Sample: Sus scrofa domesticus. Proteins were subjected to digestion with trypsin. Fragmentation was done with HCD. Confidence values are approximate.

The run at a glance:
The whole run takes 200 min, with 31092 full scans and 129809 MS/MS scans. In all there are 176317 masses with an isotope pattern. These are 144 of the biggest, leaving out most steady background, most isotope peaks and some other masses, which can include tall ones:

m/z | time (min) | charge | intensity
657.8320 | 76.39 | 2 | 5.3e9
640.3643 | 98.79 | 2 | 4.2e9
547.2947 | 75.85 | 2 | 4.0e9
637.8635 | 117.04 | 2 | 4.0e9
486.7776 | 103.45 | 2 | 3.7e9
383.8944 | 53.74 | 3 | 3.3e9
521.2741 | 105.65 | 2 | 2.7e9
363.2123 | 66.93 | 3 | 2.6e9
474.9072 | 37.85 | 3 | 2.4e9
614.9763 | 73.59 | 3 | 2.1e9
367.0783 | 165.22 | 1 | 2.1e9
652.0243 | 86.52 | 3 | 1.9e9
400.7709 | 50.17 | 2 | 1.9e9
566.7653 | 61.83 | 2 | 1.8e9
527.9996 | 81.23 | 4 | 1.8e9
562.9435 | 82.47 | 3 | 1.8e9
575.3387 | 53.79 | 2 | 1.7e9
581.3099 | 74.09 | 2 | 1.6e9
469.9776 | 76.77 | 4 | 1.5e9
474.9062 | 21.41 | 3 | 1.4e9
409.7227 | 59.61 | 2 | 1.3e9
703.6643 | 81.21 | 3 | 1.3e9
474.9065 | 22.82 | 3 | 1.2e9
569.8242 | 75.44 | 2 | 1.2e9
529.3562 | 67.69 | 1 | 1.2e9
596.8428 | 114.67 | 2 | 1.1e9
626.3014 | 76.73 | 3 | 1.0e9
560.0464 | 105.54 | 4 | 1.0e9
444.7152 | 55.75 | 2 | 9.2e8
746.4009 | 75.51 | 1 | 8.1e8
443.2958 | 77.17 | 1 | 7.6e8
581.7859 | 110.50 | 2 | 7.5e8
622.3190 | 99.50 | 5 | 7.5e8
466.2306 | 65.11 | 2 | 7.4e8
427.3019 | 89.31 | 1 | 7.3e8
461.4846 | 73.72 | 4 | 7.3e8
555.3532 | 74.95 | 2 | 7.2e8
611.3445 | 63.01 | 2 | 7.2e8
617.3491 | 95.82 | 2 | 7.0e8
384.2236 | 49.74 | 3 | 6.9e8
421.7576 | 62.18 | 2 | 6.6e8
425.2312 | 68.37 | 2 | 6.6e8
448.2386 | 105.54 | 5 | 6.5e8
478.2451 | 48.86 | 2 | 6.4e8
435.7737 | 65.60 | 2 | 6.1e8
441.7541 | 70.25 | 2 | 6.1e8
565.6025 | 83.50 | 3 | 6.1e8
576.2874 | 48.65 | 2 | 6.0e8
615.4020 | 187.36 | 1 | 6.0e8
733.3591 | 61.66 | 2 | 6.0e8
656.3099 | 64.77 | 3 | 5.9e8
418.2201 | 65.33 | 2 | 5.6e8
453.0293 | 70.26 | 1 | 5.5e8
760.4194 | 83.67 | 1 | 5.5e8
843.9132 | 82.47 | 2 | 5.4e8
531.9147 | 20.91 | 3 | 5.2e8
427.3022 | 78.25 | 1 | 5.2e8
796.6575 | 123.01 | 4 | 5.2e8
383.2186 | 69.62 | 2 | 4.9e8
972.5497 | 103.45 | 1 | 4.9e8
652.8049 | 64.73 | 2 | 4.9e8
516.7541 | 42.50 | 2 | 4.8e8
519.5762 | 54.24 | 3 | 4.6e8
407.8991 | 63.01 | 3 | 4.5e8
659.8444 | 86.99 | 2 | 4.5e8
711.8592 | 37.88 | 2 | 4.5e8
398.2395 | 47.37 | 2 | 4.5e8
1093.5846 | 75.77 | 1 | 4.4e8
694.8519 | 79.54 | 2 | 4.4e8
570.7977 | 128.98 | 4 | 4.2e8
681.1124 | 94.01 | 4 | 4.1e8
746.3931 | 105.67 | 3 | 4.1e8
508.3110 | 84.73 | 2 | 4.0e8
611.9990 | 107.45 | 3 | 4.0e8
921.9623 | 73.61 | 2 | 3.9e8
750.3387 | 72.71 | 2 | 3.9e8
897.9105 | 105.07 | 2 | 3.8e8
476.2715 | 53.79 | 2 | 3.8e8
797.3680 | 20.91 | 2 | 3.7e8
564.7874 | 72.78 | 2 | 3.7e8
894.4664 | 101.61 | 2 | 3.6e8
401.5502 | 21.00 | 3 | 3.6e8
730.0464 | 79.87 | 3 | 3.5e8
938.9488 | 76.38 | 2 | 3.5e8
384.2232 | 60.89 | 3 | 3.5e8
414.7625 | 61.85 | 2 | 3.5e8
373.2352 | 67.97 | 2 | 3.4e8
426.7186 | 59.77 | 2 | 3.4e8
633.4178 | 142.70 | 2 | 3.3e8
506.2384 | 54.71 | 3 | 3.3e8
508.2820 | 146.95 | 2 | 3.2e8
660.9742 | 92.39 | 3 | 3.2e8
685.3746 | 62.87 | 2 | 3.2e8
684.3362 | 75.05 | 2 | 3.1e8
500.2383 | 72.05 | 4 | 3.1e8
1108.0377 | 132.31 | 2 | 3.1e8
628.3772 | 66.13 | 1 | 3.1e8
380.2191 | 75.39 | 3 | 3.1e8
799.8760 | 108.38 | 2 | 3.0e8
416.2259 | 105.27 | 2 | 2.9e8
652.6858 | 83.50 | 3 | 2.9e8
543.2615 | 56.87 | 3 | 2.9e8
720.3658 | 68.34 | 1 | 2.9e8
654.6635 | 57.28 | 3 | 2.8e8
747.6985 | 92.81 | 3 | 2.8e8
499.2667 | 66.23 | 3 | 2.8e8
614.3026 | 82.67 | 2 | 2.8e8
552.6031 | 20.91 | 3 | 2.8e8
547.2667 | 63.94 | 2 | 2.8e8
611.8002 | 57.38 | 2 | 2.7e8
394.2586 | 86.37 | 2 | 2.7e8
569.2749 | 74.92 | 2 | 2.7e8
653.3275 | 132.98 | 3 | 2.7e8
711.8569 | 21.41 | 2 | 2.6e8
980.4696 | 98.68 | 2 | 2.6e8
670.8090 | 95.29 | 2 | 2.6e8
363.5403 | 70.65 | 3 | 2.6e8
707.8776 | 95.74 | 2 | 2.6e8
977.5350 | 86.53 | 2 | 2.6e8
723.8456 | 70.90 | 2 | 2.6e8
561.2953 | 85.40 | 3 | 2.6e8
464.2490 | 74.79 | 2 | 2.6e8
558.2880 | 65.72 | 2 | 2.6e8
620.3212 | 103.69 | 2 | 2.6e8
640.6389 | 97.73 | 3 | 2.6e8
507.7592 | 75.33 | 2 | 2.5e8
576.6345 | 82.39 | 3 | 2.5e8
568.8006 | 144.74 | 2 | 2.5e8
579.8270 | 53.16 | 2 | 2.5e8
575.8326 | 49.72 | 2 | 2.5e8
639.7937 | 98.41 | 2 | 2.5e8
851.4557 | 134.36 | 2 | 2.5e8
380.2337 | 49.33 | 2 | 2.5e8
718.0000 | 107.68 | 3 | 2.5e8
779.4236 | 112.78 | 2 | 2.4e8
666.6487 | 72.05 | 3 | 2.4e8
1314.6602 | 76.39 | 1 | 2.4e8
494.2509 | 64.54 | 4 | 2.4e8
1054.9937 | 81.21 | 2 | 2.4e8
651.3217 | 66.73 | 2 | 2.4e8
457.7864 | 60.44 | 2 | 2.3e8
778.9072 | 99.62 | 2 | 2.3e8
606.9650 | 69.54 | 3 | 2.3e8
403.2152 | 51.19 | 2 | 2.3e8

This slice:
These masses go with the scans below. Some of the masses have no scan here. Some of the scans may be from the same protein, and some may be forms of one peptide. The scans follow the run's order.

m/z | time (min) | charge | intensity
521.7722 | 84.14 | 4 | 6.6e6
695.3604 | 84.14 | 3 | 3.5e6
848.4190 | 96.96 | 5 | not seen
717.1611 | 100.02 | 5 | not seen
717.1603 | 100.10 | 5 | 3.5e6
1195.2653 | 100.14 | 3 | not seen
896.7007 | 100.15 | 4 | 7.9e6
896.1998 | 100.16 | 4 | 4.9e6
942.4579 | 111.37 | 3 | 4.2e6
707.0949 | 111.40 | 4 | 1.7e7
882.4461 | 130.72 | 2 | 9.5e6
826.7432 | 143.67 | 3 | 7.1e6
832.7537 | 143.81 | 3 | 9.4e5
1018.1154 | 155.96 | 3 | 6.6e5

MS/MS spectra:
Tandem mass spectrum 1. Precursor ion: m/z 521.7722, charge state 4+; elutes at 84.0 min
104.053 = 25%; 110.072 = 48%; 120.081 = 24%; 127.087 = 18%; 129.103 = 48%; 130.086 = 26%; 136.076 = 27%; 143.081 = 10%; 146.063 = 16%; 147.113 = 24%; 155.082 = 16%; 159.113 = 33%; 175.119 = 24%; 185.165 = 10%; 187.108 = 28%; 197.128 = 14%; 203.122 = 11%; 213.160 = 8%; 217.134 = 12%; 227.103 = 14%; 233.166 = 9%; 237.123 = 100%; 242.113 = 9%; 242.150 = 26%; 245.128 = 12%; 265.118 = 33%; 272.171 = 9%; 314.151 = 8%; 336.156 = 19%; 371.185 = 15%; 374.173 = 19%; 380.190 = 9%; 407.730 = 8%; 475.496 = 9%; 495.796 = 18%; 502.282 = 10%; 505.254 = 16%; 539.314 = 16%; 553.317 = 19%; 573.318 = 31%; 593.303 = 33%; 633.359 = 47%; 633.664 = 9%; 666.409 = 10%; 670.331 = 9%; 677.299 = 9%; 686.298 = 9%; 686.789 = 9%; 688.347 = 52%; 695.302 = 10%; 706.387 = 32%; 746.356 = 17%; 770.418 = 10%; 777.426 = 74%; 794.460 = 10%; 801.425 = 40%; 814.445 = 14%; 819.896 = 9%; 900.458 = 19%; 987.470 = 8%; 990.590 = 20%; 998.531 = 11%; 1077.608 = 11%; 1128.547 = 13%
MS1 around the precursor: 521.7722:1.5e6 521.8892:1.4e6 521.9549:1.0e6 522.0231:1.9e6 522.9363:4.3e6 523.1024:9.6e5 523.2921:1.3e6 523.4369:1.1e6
Annotation: [(104.053, "imm(M)"), (110.072, "imm(H)"), (120.081, "imm(F)"), (129.103, "y1-H2O"), (130.086, "y1-NH3"), (147.113, "y1"), (159.113, "a2"), (187.108, "b2"), (374.173, "int. PEF"), (505.254, "y13^3+"), (593.303, "b11^2+"), (633.359, "y5"), (670.331, "int. PMRPST"), (770.418, "y6"), (987.470, "b9"), (998.531, "y8")]
ID: VSPMRPSTMVVEHPEFLK - 0.90
Apparently also in the isolation window: AAVIDAMVPR (2+), giving b2 143.081, y1 175.119, b3 242.150, y2 272.171, y4 502.282, y5 573.318, y6 688.347, y7 801.425

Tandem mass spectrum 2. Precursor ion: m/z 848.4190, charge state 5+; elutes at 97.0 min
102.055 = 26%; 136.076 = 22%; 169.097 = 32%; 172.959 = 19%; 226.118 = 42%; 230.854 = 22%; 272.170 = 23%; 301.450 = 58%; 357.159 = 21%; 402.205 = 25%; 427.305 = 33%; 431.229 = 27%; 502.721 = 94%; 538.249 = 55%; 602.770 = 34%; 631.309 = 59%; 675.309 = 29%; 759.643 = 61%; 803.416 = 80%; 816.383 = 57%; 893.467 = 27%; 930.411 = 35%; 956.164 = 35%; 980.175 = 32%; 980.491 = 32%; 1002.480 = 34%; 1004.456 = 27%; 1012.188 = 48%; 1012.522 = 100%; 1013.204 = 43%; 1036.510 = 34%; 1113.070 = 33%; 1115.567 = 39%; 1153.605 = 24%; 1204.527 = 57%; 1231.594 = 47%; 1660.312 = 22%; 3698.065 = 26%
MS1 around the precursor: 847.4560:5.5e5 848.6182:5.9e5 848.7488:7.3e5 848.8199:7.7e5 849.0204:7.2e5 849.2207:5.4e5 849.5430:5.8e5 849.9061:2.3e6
Annotation: [(102.055, "imm(E)"), (169.097, "int. PA"), (226.118, "int. PAG"), (357.159, "int. PAGM"), (402.205, "y7^2+"), (431.229, "y4"), (502.721, "b9^2+"), (538.249, "b10^2+"), (602.770, "b11^2+"), (675.309, "y6"), (803.416, "y7"), (816.383, "y15^2+"), (893.467, "y25^3+"), (956.164, "y27^3+"), (1004.456, "b9"), (1012.188, "y29^3+"), (1012.522, "y29^3+ 13C"), (1113.070, "y21^2+"), (1204.527, "b11"), (1231.594, "b35^3+"), (1660.312, "b32-NH3^2+")]
ID: AHVHVSEEDAEPAGMLQVLGPKPTLPEGTEDTVKEDAANR - 0.90

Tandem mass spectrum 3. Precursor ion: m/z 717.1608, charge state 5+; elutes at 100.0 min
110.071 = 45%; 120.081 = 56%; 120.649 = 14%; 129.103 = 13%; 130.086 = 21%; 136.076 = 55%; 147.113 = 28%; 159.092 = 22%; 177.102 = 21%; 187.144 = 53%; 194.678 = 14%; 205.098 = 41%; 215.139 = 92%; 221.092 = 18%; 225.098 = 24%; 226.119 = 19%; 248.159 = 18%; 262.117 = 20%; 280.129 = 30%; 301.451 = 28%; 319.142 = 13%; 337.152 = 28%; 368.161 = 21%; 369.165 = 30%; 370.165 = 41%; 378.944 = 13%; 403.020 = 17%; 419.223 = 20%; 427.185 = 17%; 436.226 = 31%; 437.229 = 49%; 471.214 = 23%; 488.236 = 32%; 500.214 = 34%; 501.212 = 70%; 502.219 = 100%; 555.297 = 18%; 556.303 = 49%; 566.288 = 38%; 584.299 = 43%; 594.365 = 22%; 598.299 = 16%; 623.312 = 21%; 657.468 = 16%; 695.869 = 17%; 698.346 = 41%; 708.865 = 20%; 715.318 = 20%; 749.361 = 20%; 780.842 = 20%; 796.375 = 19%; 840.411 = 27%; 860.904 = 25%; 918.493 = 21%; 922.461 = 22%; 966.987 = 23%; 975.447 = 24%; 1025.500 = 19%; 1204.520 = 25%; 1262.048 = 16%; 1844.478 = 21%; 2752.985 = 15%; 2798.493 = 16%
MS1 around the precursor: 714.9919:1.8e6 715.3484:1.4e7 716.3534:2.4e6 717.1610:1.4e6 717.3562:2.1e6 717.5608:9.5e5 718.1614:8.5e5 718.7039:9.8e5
Annotation: [(110.071, "imm(H)"), (129.103, "y1-H2O"), (130.086, "y1-NH3"), (147.113, "y1"), (488.236, "y9^2+"), (715.318, "b14^2+"), (749.361, "y7"), (780.842, "b15^2+"), (975.447, "y9"), (1204.520, "b11")]
ID: AHVHVSEEDAEPAGMLQVLGPKPTLPEGTEDTVK - 0.60 / something unlisted - 0.40

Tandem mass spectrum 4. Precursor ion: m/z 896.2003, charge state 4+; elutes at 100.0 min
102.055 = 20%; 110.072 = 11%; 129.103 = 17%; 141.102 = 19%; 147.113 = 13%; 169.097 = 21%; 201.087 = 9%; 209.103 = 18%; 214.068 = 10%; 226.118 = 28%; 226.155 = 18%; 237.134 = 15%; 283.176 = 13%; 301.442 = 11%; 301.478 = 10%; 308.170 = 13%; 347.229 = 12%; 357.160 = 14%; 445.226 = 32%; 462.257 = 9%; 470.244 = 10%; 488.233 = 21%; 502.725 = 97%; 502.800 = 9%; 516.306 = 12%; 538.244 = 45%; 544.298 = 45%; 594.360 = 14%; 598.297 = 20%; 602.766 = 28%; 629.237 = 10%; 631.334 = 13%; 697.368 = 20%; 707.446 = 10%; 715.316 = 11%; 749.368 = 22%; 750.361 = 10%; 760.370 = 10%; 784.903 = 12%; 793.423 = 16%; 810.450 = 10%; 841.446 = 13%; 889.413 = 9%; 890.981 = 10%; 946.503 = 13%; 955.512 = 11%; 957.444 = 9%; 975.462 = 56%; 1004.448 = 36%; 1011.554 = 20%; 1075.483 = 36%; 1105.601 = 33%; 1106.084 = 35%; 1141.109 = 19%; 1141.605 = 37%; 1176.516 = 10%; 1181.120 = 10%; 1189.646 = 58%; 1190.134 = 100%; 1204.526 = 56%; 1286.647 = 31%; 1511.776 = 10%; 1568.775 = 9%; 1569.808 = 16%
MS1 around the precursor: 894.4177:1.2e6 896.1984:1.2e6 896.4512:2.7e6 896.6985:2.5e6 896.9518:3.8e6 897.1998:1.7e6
Compared with scan 2, this peptide measures about 656.29 Da lighter. Recurring here: that scan's b9, b9^2+, b10^2+, b11 and b11^2+. Shifted by that mass, divided by the ion's charge: that scan's y15^2+ to 488.233 (y9^2+ here), y29^3+ to 793.423 (y23^3+ here).
Annotation: [(102.055, "imm(E)"), (110.072, "imm(H)"), (129.103, "y1-H2O"), (141.102, "int. PA-CO"), (147.113, "y1"), (169.097, "int. PA"), (201.087, "int. AE"), (209.103, "b2"), (226.118, "int. PAG"), (226.155, "int. PK"), (237.134, "int. HV"), (283.176, "int. GPK"), (308.170, "b3"), (347.229, "y3"), (357.160, "int. PAGM"), (445.226, "b4"), (462.257, "y4"), (470.244, "int. PAGML"), (488.233, "y9^2+"), (502.725, "b9^2+"), (516.306, "a5"), (538.244, "b10^2+"), (544.298, "b5"), (598.297, "int. PAGMLQ"), (602.766, "b11^2+"), (629.237, "int. PEGTED"), (631.334, "b6"), (715.316, "b14^2+"), (749.368, "y7"), (760.370, "b7"), (784.903, "y15^2+"), (793.423, "y23^3+"), (841.446, "y16^2+"), (889.413, "b8"), (890.981, "y17^2+"), (946.503, "y18-NH3^2+"), (957.444, "y9-H2O"), (975.462, "y9"), (1004.448, "b9"), (1011.554, "y19^2+"), (1075.483, "b10"), (1105.601, "y21^2+"), (1141.109, "y22^2+"), (1141.605, "y22^2+ 13C"), (1181.120, "y23-NH3^2+"), (1189.646, "y23^2+"), (1204.526, "b11"), (1286.647, "y12"), (1511.776, "y14")]
ID: AHVHVSEEDAEPAGMLQVLGPKPTLPEGTEDTVK - 0.99

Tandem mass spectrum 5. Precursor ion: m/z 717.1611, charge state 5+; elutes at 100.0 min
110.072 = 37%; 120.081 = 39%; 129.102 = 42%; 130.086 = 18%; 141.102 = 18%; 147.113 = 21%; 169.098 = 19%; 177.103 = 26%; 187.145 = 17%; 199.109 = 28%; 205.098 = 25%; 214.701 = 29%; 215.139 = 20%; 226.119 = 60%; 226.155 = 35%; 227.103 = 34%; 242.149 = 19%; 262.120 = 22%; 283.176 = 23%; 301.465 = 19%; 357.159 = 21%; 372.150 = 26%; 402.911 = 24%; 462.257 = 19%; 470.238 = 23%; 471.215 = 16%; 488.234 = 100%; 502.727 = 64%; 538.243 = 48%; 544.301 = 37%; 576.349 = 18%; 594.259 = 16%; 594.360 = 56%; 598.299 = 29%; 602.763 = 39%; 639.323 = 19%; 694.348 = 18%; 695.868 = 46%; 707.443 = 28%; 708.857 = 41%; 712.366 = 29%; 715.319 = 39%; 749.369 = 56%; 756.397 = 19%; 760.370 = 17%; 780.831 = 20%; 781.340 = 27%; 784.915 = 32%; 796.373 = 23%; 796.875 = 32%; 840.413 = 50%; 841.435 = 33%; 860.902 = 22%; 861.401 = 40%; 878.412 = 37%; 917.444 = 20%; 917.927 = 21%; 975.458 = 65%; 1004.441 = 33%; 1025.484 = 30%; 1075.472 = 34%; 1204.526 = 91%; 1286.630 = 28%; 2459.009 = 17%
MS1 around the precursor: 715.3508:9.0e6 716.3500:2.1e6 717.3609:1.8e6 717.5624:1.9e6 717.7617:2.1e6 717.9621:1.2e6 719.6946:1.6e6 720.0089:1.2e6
The same neutral mass as scan 4, at another charge and at about the same time. The peaks in common include that scan's b14^2+, y1, y4, y7, y9, y9^2+, y12 and y15^2+.
Annotation: [(110.072, "imm(H)"), (129.102, "y1-H2O"), (130.086, "y1-NH3"), (141.102, "int. PA-CO"), (147.113, "y1"), (169.098, "int. PA"), (187.145, "int. TL-CO"), (199.109, "int. PT"), (215.139, "int. TL"), (226.119, "int. PAG"), (226.155, "int. PK"), (227.103, "int. EP"), (242.149, "int. LQ"), (283.176, "int. GPK"), (357.159, "int. PAGM"), (462.257, "y4"), (488.234, "y9^2+"), (502.727, "b9^2+"), (538.243, "b10^2+"), (544.301, "b5"), (598.299, "int. PAGMLQ"), (602.763, "b11^2+"), (715.319, "b14^2+"), (749.369, "y7"), (756.397, "y14^2+"), (760.370, "b7"), (780.831, "b15^2+"), (781.340, "b15^2+ 13C"), (784.915, "y15^2+"), (878.412, "y8"), (975.458, "y9"), (1004.441, "b9"), (1075.472, "b10"), (1204.526, "b11"), (1286.630, "y12")]
ID: AHVHVSEEDAEPAGMLQVLGPKPTLPEGTEDTVK - 0.90

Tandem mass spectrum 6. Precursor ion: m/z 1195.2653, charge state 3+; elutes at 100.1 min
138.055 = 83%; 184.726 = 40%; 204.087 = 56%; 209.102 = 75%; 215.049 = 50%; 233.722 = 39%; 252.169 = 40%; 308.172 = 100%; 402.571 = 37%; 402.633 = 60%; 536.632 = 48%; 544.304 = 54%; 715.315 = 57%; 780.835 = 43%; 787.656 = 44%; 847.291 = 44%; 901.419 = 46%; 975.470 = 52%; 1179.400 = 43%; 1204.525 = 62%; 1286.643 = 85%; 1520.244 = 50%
Annotation: [(209.102, "b2"), (308.172, "b3"), (544.304, "b5"), (715.315, "b14^2+"), (780.835, "b15^2+"), (901.419, "b17^2+"), (975.470, "y9"), (1204.525, "b11"), (1286.643, "y12")]
ID: AHVHVSEEDAEPAGMLQVLGPKPTLPEGTEDTVK isolated at M+2 - 0.90

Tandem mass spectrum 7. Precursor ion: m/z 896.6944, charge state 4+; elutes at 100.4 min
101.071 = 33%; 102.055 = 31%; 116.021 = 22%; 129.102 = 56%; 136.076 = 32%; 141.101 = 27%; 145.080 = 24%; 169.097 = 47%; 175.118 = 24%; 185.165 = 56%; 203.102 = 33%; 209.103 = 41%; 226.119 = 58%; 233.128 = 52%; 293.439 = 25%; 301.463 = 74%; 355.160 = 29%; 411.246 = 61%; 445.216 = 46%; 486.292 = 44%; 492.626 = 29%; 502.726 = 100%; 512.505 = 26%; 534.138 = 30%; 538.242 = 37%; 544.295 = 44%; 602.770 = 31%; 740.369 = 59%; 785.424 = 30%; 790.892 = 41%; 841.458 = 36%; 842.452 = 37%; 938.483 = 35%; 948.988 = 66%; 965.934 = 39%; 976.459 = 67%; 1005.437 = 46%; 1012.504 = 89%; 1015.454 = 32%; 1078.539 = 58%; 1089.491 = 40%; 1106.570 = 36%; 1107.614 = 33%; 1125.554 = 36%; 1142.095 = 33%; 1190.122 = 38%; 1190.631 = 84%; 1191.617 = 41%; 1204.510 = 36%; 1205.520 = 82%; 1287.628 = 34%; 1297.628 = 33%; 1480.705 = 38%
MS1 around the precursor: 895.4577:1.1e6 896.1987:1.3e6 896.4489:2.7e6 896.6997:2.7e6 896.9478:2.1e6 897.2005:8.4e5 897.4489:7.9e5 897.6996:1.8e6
Annotation: [(102.055, "imm(E)"), (129.102, "y1-H2O"), (209.103, "b2"), (445.216, "b8^2+"), (502.726, "b9^2+"), (538.242, "b10^2+"), (544.295, "b5"), (602.770, "b11^2+"), (841.458, "y16^2+"), (1125.554, "y32^3+"), (1190.122, "y23^2+"), (1190.631, "y23^2+ 13C"), (1204.510, "b11"), (1205.520, "b11 13C")]
ID: AHVHVSEEDAEPAGMLQ[Deamidated]VLGPKPTLPEGTEDTVK isolated at M+1 - 0.50 / AHVHVSEEDAEPAGMLQVLGPKPTLPEGTEDTVK isolated at M+2 - 0.05 / something unlisted - 0.45

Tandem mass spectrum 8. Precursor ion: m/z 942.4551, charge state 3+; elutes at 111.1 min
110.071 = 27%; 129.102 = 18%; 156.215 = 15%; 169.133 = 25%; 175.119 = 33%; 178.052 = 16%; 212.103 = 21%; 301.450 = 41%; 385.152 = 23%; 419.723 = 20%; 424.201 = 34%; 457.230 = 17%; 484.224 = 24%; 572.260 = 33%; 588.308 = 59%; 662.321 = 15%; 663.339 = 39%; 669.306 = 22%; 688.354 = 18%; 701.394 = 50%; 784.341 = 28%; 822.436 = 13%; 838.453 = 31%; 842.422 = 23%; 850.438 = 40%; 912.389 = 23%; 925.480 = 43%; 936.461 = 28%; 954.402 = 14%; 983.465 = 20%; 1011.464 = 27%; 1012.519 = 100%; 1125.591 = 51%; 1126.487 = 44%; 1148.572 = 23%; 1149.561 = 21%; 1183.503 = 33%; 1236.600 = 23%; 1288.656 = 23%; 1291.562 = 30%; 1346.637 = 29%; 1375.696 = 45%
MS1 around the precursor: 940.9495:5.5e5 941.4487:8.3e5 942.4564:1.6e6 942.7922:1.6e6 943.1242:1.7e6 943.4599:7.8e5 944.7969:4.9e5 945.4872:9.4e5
Annotation: [(110.071, "imm(H)"), (175.119, "y1"), (212.103, "int. GPG"), (419.723, "y7^2+"), (457.230, "b3"), (572.260, "b4"), (588.308, "y5"), (669.306, "b5"), (688.354, "y12^2+"), (701.394, "y6"), (784.341, "b6"), (838.453, "y7"), (850.438, "y16^2+"), (912.389, "b7"), (925.480, "y8"), (936.461, "precursor-H2O^3+"), (983.465, "a8"), (1011.464, "b8"), (1012.519, "y9"), (1125.591, "y10"), (1126.487, "b9"), (1183.503, "b10"), (1288.656, "y11"), (1375.696, "y12")]
ID: NWRDPDQVDGPGLSYLSSHIANVER - 0.99

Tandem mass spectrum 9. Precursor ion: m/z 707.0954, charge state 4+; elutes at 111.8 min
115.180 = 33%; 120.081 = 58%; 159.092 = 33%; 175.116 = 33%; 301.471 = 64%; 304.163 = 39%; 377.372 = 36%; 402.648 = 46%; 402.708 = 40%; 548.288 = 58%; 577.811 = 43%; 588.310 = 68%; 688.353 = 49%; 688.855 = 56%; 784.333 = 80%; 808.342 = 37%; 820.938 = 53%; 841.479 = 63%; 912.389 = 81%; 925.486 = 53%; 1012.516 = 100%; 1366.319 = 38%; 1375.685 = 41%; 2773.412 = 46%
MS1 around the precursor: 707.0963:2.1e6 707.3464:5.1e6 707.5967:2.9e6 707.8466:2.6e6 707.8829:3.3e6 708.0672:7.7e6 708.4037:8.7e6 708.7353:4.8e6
The same neutral mass as scan 8, in a different charge state. Recurring here: that scan's b6, b7, y1, y5, y8, y9, y12 and y12^2+.
Annotation: [(159.092, "imm(W)"), (175.116, "y1"), (304.163, "y2"), (548.288, "y15^3+"), (588.310, "y5"), (688.353, "y12^2+"), (688.855, "y12^2+ 13C"), (784.333, "b6"), (912.389, "b7"), (925.486, "y8"), (1012.516, "y9"), (1375.685, "y12")]
ID: NWRDPDQVDGPGLSYLSSHIANVER - 0.90

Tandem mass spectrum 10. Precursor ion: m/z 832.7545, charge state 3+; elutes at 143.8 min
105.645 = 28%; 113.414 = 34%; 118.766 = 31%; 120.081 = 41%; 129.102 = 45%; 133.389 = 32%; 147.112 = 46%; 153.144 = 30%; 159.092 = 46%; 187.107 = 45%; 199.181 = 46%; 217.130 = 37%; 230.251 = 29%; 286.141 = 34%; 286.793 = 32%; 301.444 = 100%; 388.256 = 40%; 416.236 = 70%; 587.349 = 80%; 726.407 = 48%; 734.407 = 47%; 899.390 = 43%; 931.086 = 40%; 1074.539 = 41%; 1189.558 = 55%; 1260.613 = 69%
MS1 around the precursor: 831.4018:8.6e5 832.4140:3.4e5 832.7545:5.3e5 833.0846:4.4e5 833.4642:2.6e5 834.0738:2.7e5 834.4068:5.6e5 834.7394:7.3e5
Annotation: [(120.081, "imm(F)"), (129.102, "y1-H2O"), (147.112, "y1"), (187.107, "b2"), (388.256, "y4"), (416.236, "y8^2+"), (587.349, "y6"), (734.407, "y7"), (1074.539, "y10"), (1189.558, "y11"), (1260.613, "y12")]
ID: VSNGAGTM[Oxidation]TVSLVADENPFAQGALK isolated at M+3 - 0.80 / VSN[Deamidated]GAGTM[Oxidation]TVSLVADENPFAQGALK isolated at M+2 - 0.10

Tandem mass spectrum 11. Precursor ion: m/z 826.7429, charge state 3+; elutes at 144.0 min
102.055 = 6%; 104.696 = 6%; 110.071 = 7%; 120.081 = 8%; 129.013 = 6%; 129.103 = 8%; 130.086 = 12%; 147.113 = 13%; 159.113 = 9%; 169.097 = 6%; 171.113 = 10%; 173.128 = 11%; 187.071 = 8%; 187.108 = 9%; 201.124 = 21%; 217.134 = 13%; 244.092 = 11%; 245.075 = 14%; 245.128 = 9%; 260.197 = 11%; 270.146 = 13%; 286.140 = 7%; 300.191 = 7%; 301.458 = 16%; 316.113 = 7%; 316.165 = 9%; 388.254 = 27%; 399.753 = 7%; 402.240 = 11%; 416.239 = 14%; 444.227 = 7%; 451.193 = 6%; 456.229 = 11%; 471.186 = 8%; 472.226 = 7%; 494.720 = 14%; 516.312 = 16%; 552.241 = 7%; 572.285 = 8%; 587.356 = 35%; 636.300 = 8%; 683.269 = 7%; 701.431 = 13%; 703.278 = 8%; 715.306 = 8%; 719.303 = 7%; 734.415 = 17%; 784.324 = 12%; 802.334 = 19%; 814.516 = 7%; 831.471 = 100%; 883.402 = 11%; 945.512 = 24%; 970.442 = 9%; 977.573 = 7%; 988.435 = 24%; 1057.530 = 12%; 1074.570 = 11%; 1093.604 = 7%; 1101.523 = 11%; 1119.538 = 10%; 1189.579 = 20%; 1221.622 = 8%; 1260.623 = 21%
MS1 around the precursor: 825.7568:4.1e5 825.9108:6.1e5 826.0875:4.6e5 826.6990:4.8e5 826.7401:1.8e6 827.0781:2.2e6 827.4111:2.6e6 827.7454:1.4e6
Annotation: [(102.055, "imm(E)"), (120.081, "imm(F)"), (129.103, "y1-H2O"), (130.086, "y1-NH3"), (147.113, "y1"), (159.113, "a2"), (169.097, "b2-H2O"), (171.113, "int. VA"), (173.128, "int. TV-CO"), (187.071, "int. AD"), (187.108, "b2"), (201.124, "int. TV"), (217.134, "int. PF-CO"), (244.092, "int. EN"), (245.075, "int. DE"), (245.128, "int. PF"), (260.197, "y2"), (286.140, "int. VAD"), (300.191, "int. VSL"), (316.113, "int. ADE"), (316.165, "int. PFA"), (388.254, "y4"), (416.239, "y8^2+"), (444.227, "int. PFAQ"), (516.312, "y5"), (572.285, "int. PFAQGA"), (587.356, "y6"), (719.303, "b8"), (734.415, "y7"), (802.334, "b9-H2O"), (831.471, "y8"), (945.512, "y9"), (988.435, "b11-H2O"), (1057.530, "y10-NH3"), (1101.523, "b12-H2O"), (1119.538, "b12"), (1189.579, "y11"), (1260.623, "y12")]
ID: VSN[Deamidated]GAGTMTVSLVADENPFAQGALK - 0.90

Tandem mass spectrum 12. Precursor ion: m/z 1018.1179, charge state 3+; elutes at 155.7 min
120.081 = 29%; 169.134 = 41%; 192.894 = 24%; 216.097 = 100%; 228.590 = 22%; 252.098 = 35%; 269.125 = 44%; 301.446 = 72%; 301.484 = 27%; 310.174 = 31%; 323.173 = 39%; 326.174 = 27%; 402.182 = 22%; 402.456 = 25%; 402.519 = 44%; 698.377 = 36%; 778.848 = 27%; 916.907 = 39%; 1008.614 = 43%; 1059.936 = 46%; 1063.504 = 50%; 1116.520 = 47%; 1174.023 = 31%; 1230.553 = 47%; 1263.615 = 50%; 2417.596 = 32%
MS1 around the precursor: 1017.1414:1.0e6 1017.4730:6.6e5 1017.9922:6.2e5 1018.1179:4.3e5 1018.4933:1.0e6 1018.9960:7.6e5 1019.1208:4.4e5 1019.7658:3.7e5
Annotation: [(120.081, "imm(F)"), (778.848, "y12^2+"), (916.907, "y14^2+"), (1059.936, "y17^2+"), (1116.520, "y18^2+"), (1174.023, "y19^2+"), (1230.553, "y20^2+")]
ID: GDC[Carbamidomethyl]FILDLGNDIYQWC[Carbamidomethyl]GSNSNRYER - 0.90

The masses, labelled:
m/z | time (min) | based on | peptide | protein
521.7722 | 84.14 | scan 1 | VSPMRPSTMVVEHPEFLK | GSN
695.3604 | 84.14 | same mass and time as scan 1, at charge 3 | VSPMRPSTMVVEHPEFLK | GSN
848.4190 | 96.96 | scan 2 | AHVHVSEEDAEPAGMLQVLGPKPTLPEGTEDTVKEDAANR | GSN
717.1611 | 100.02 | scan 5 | AHVHVSEEDAEPAGMLQVLGPKPTLPEGTEDTVK | GSN
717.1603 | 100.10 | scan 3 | AHVHVSEEDAEPAGMLQVLGPKPTLPEGTEDTVK (uncertain) | GSN, if the peptide is right
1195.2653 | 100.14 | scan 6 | AHVHVSEEDAEPAGMLQVLGPKPTLPEGTEDTVK isolated at M+2 | GSN
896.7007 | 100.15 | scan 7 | AHVHVSEEDAEPAGMLQ[Deamidated]VLGPKPTLPEGTEDTVK isolated at M+1 (uncertain) | GSN, if the peptide is right
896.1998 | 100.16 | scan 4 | AHVHVSEEDAEPAGMLQVLGPKPTLPEGTEDTVK | GSN
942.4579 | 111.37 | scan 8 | NWRDPDQVDGPGLSYLSSHIANVER | GSN
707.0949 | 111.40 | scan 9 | NWRDPDQVDGPGLSYLSSHIANVER | GSN
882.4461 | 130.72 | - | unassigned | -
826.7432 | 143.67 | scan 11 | VSN[Deamidated]GAGTMTVSLVADENPFAQGALK | GSN
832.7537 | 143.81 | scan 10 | VSNGAGTM[Oxidation]TVSLVADENPFAQGALK isolated at M+3 (uncertain) | GSN
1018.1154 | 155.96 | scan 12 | GDC[Carbamidomethyl]FILDLGNDIYQWC[Carbamidomethyl]GSNSNRYER | GSN

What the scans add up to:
- Scans 1, 2, 4, 5, 6, 8, 9, 10, 11 and 12: 6 peptides of Gelsolin (GSN, P20305). These scans cover residues 34-51, 203-227, 246-285, 293-317 and 385-409 of its 772 residues. Scans 3 and 7 may belong here too.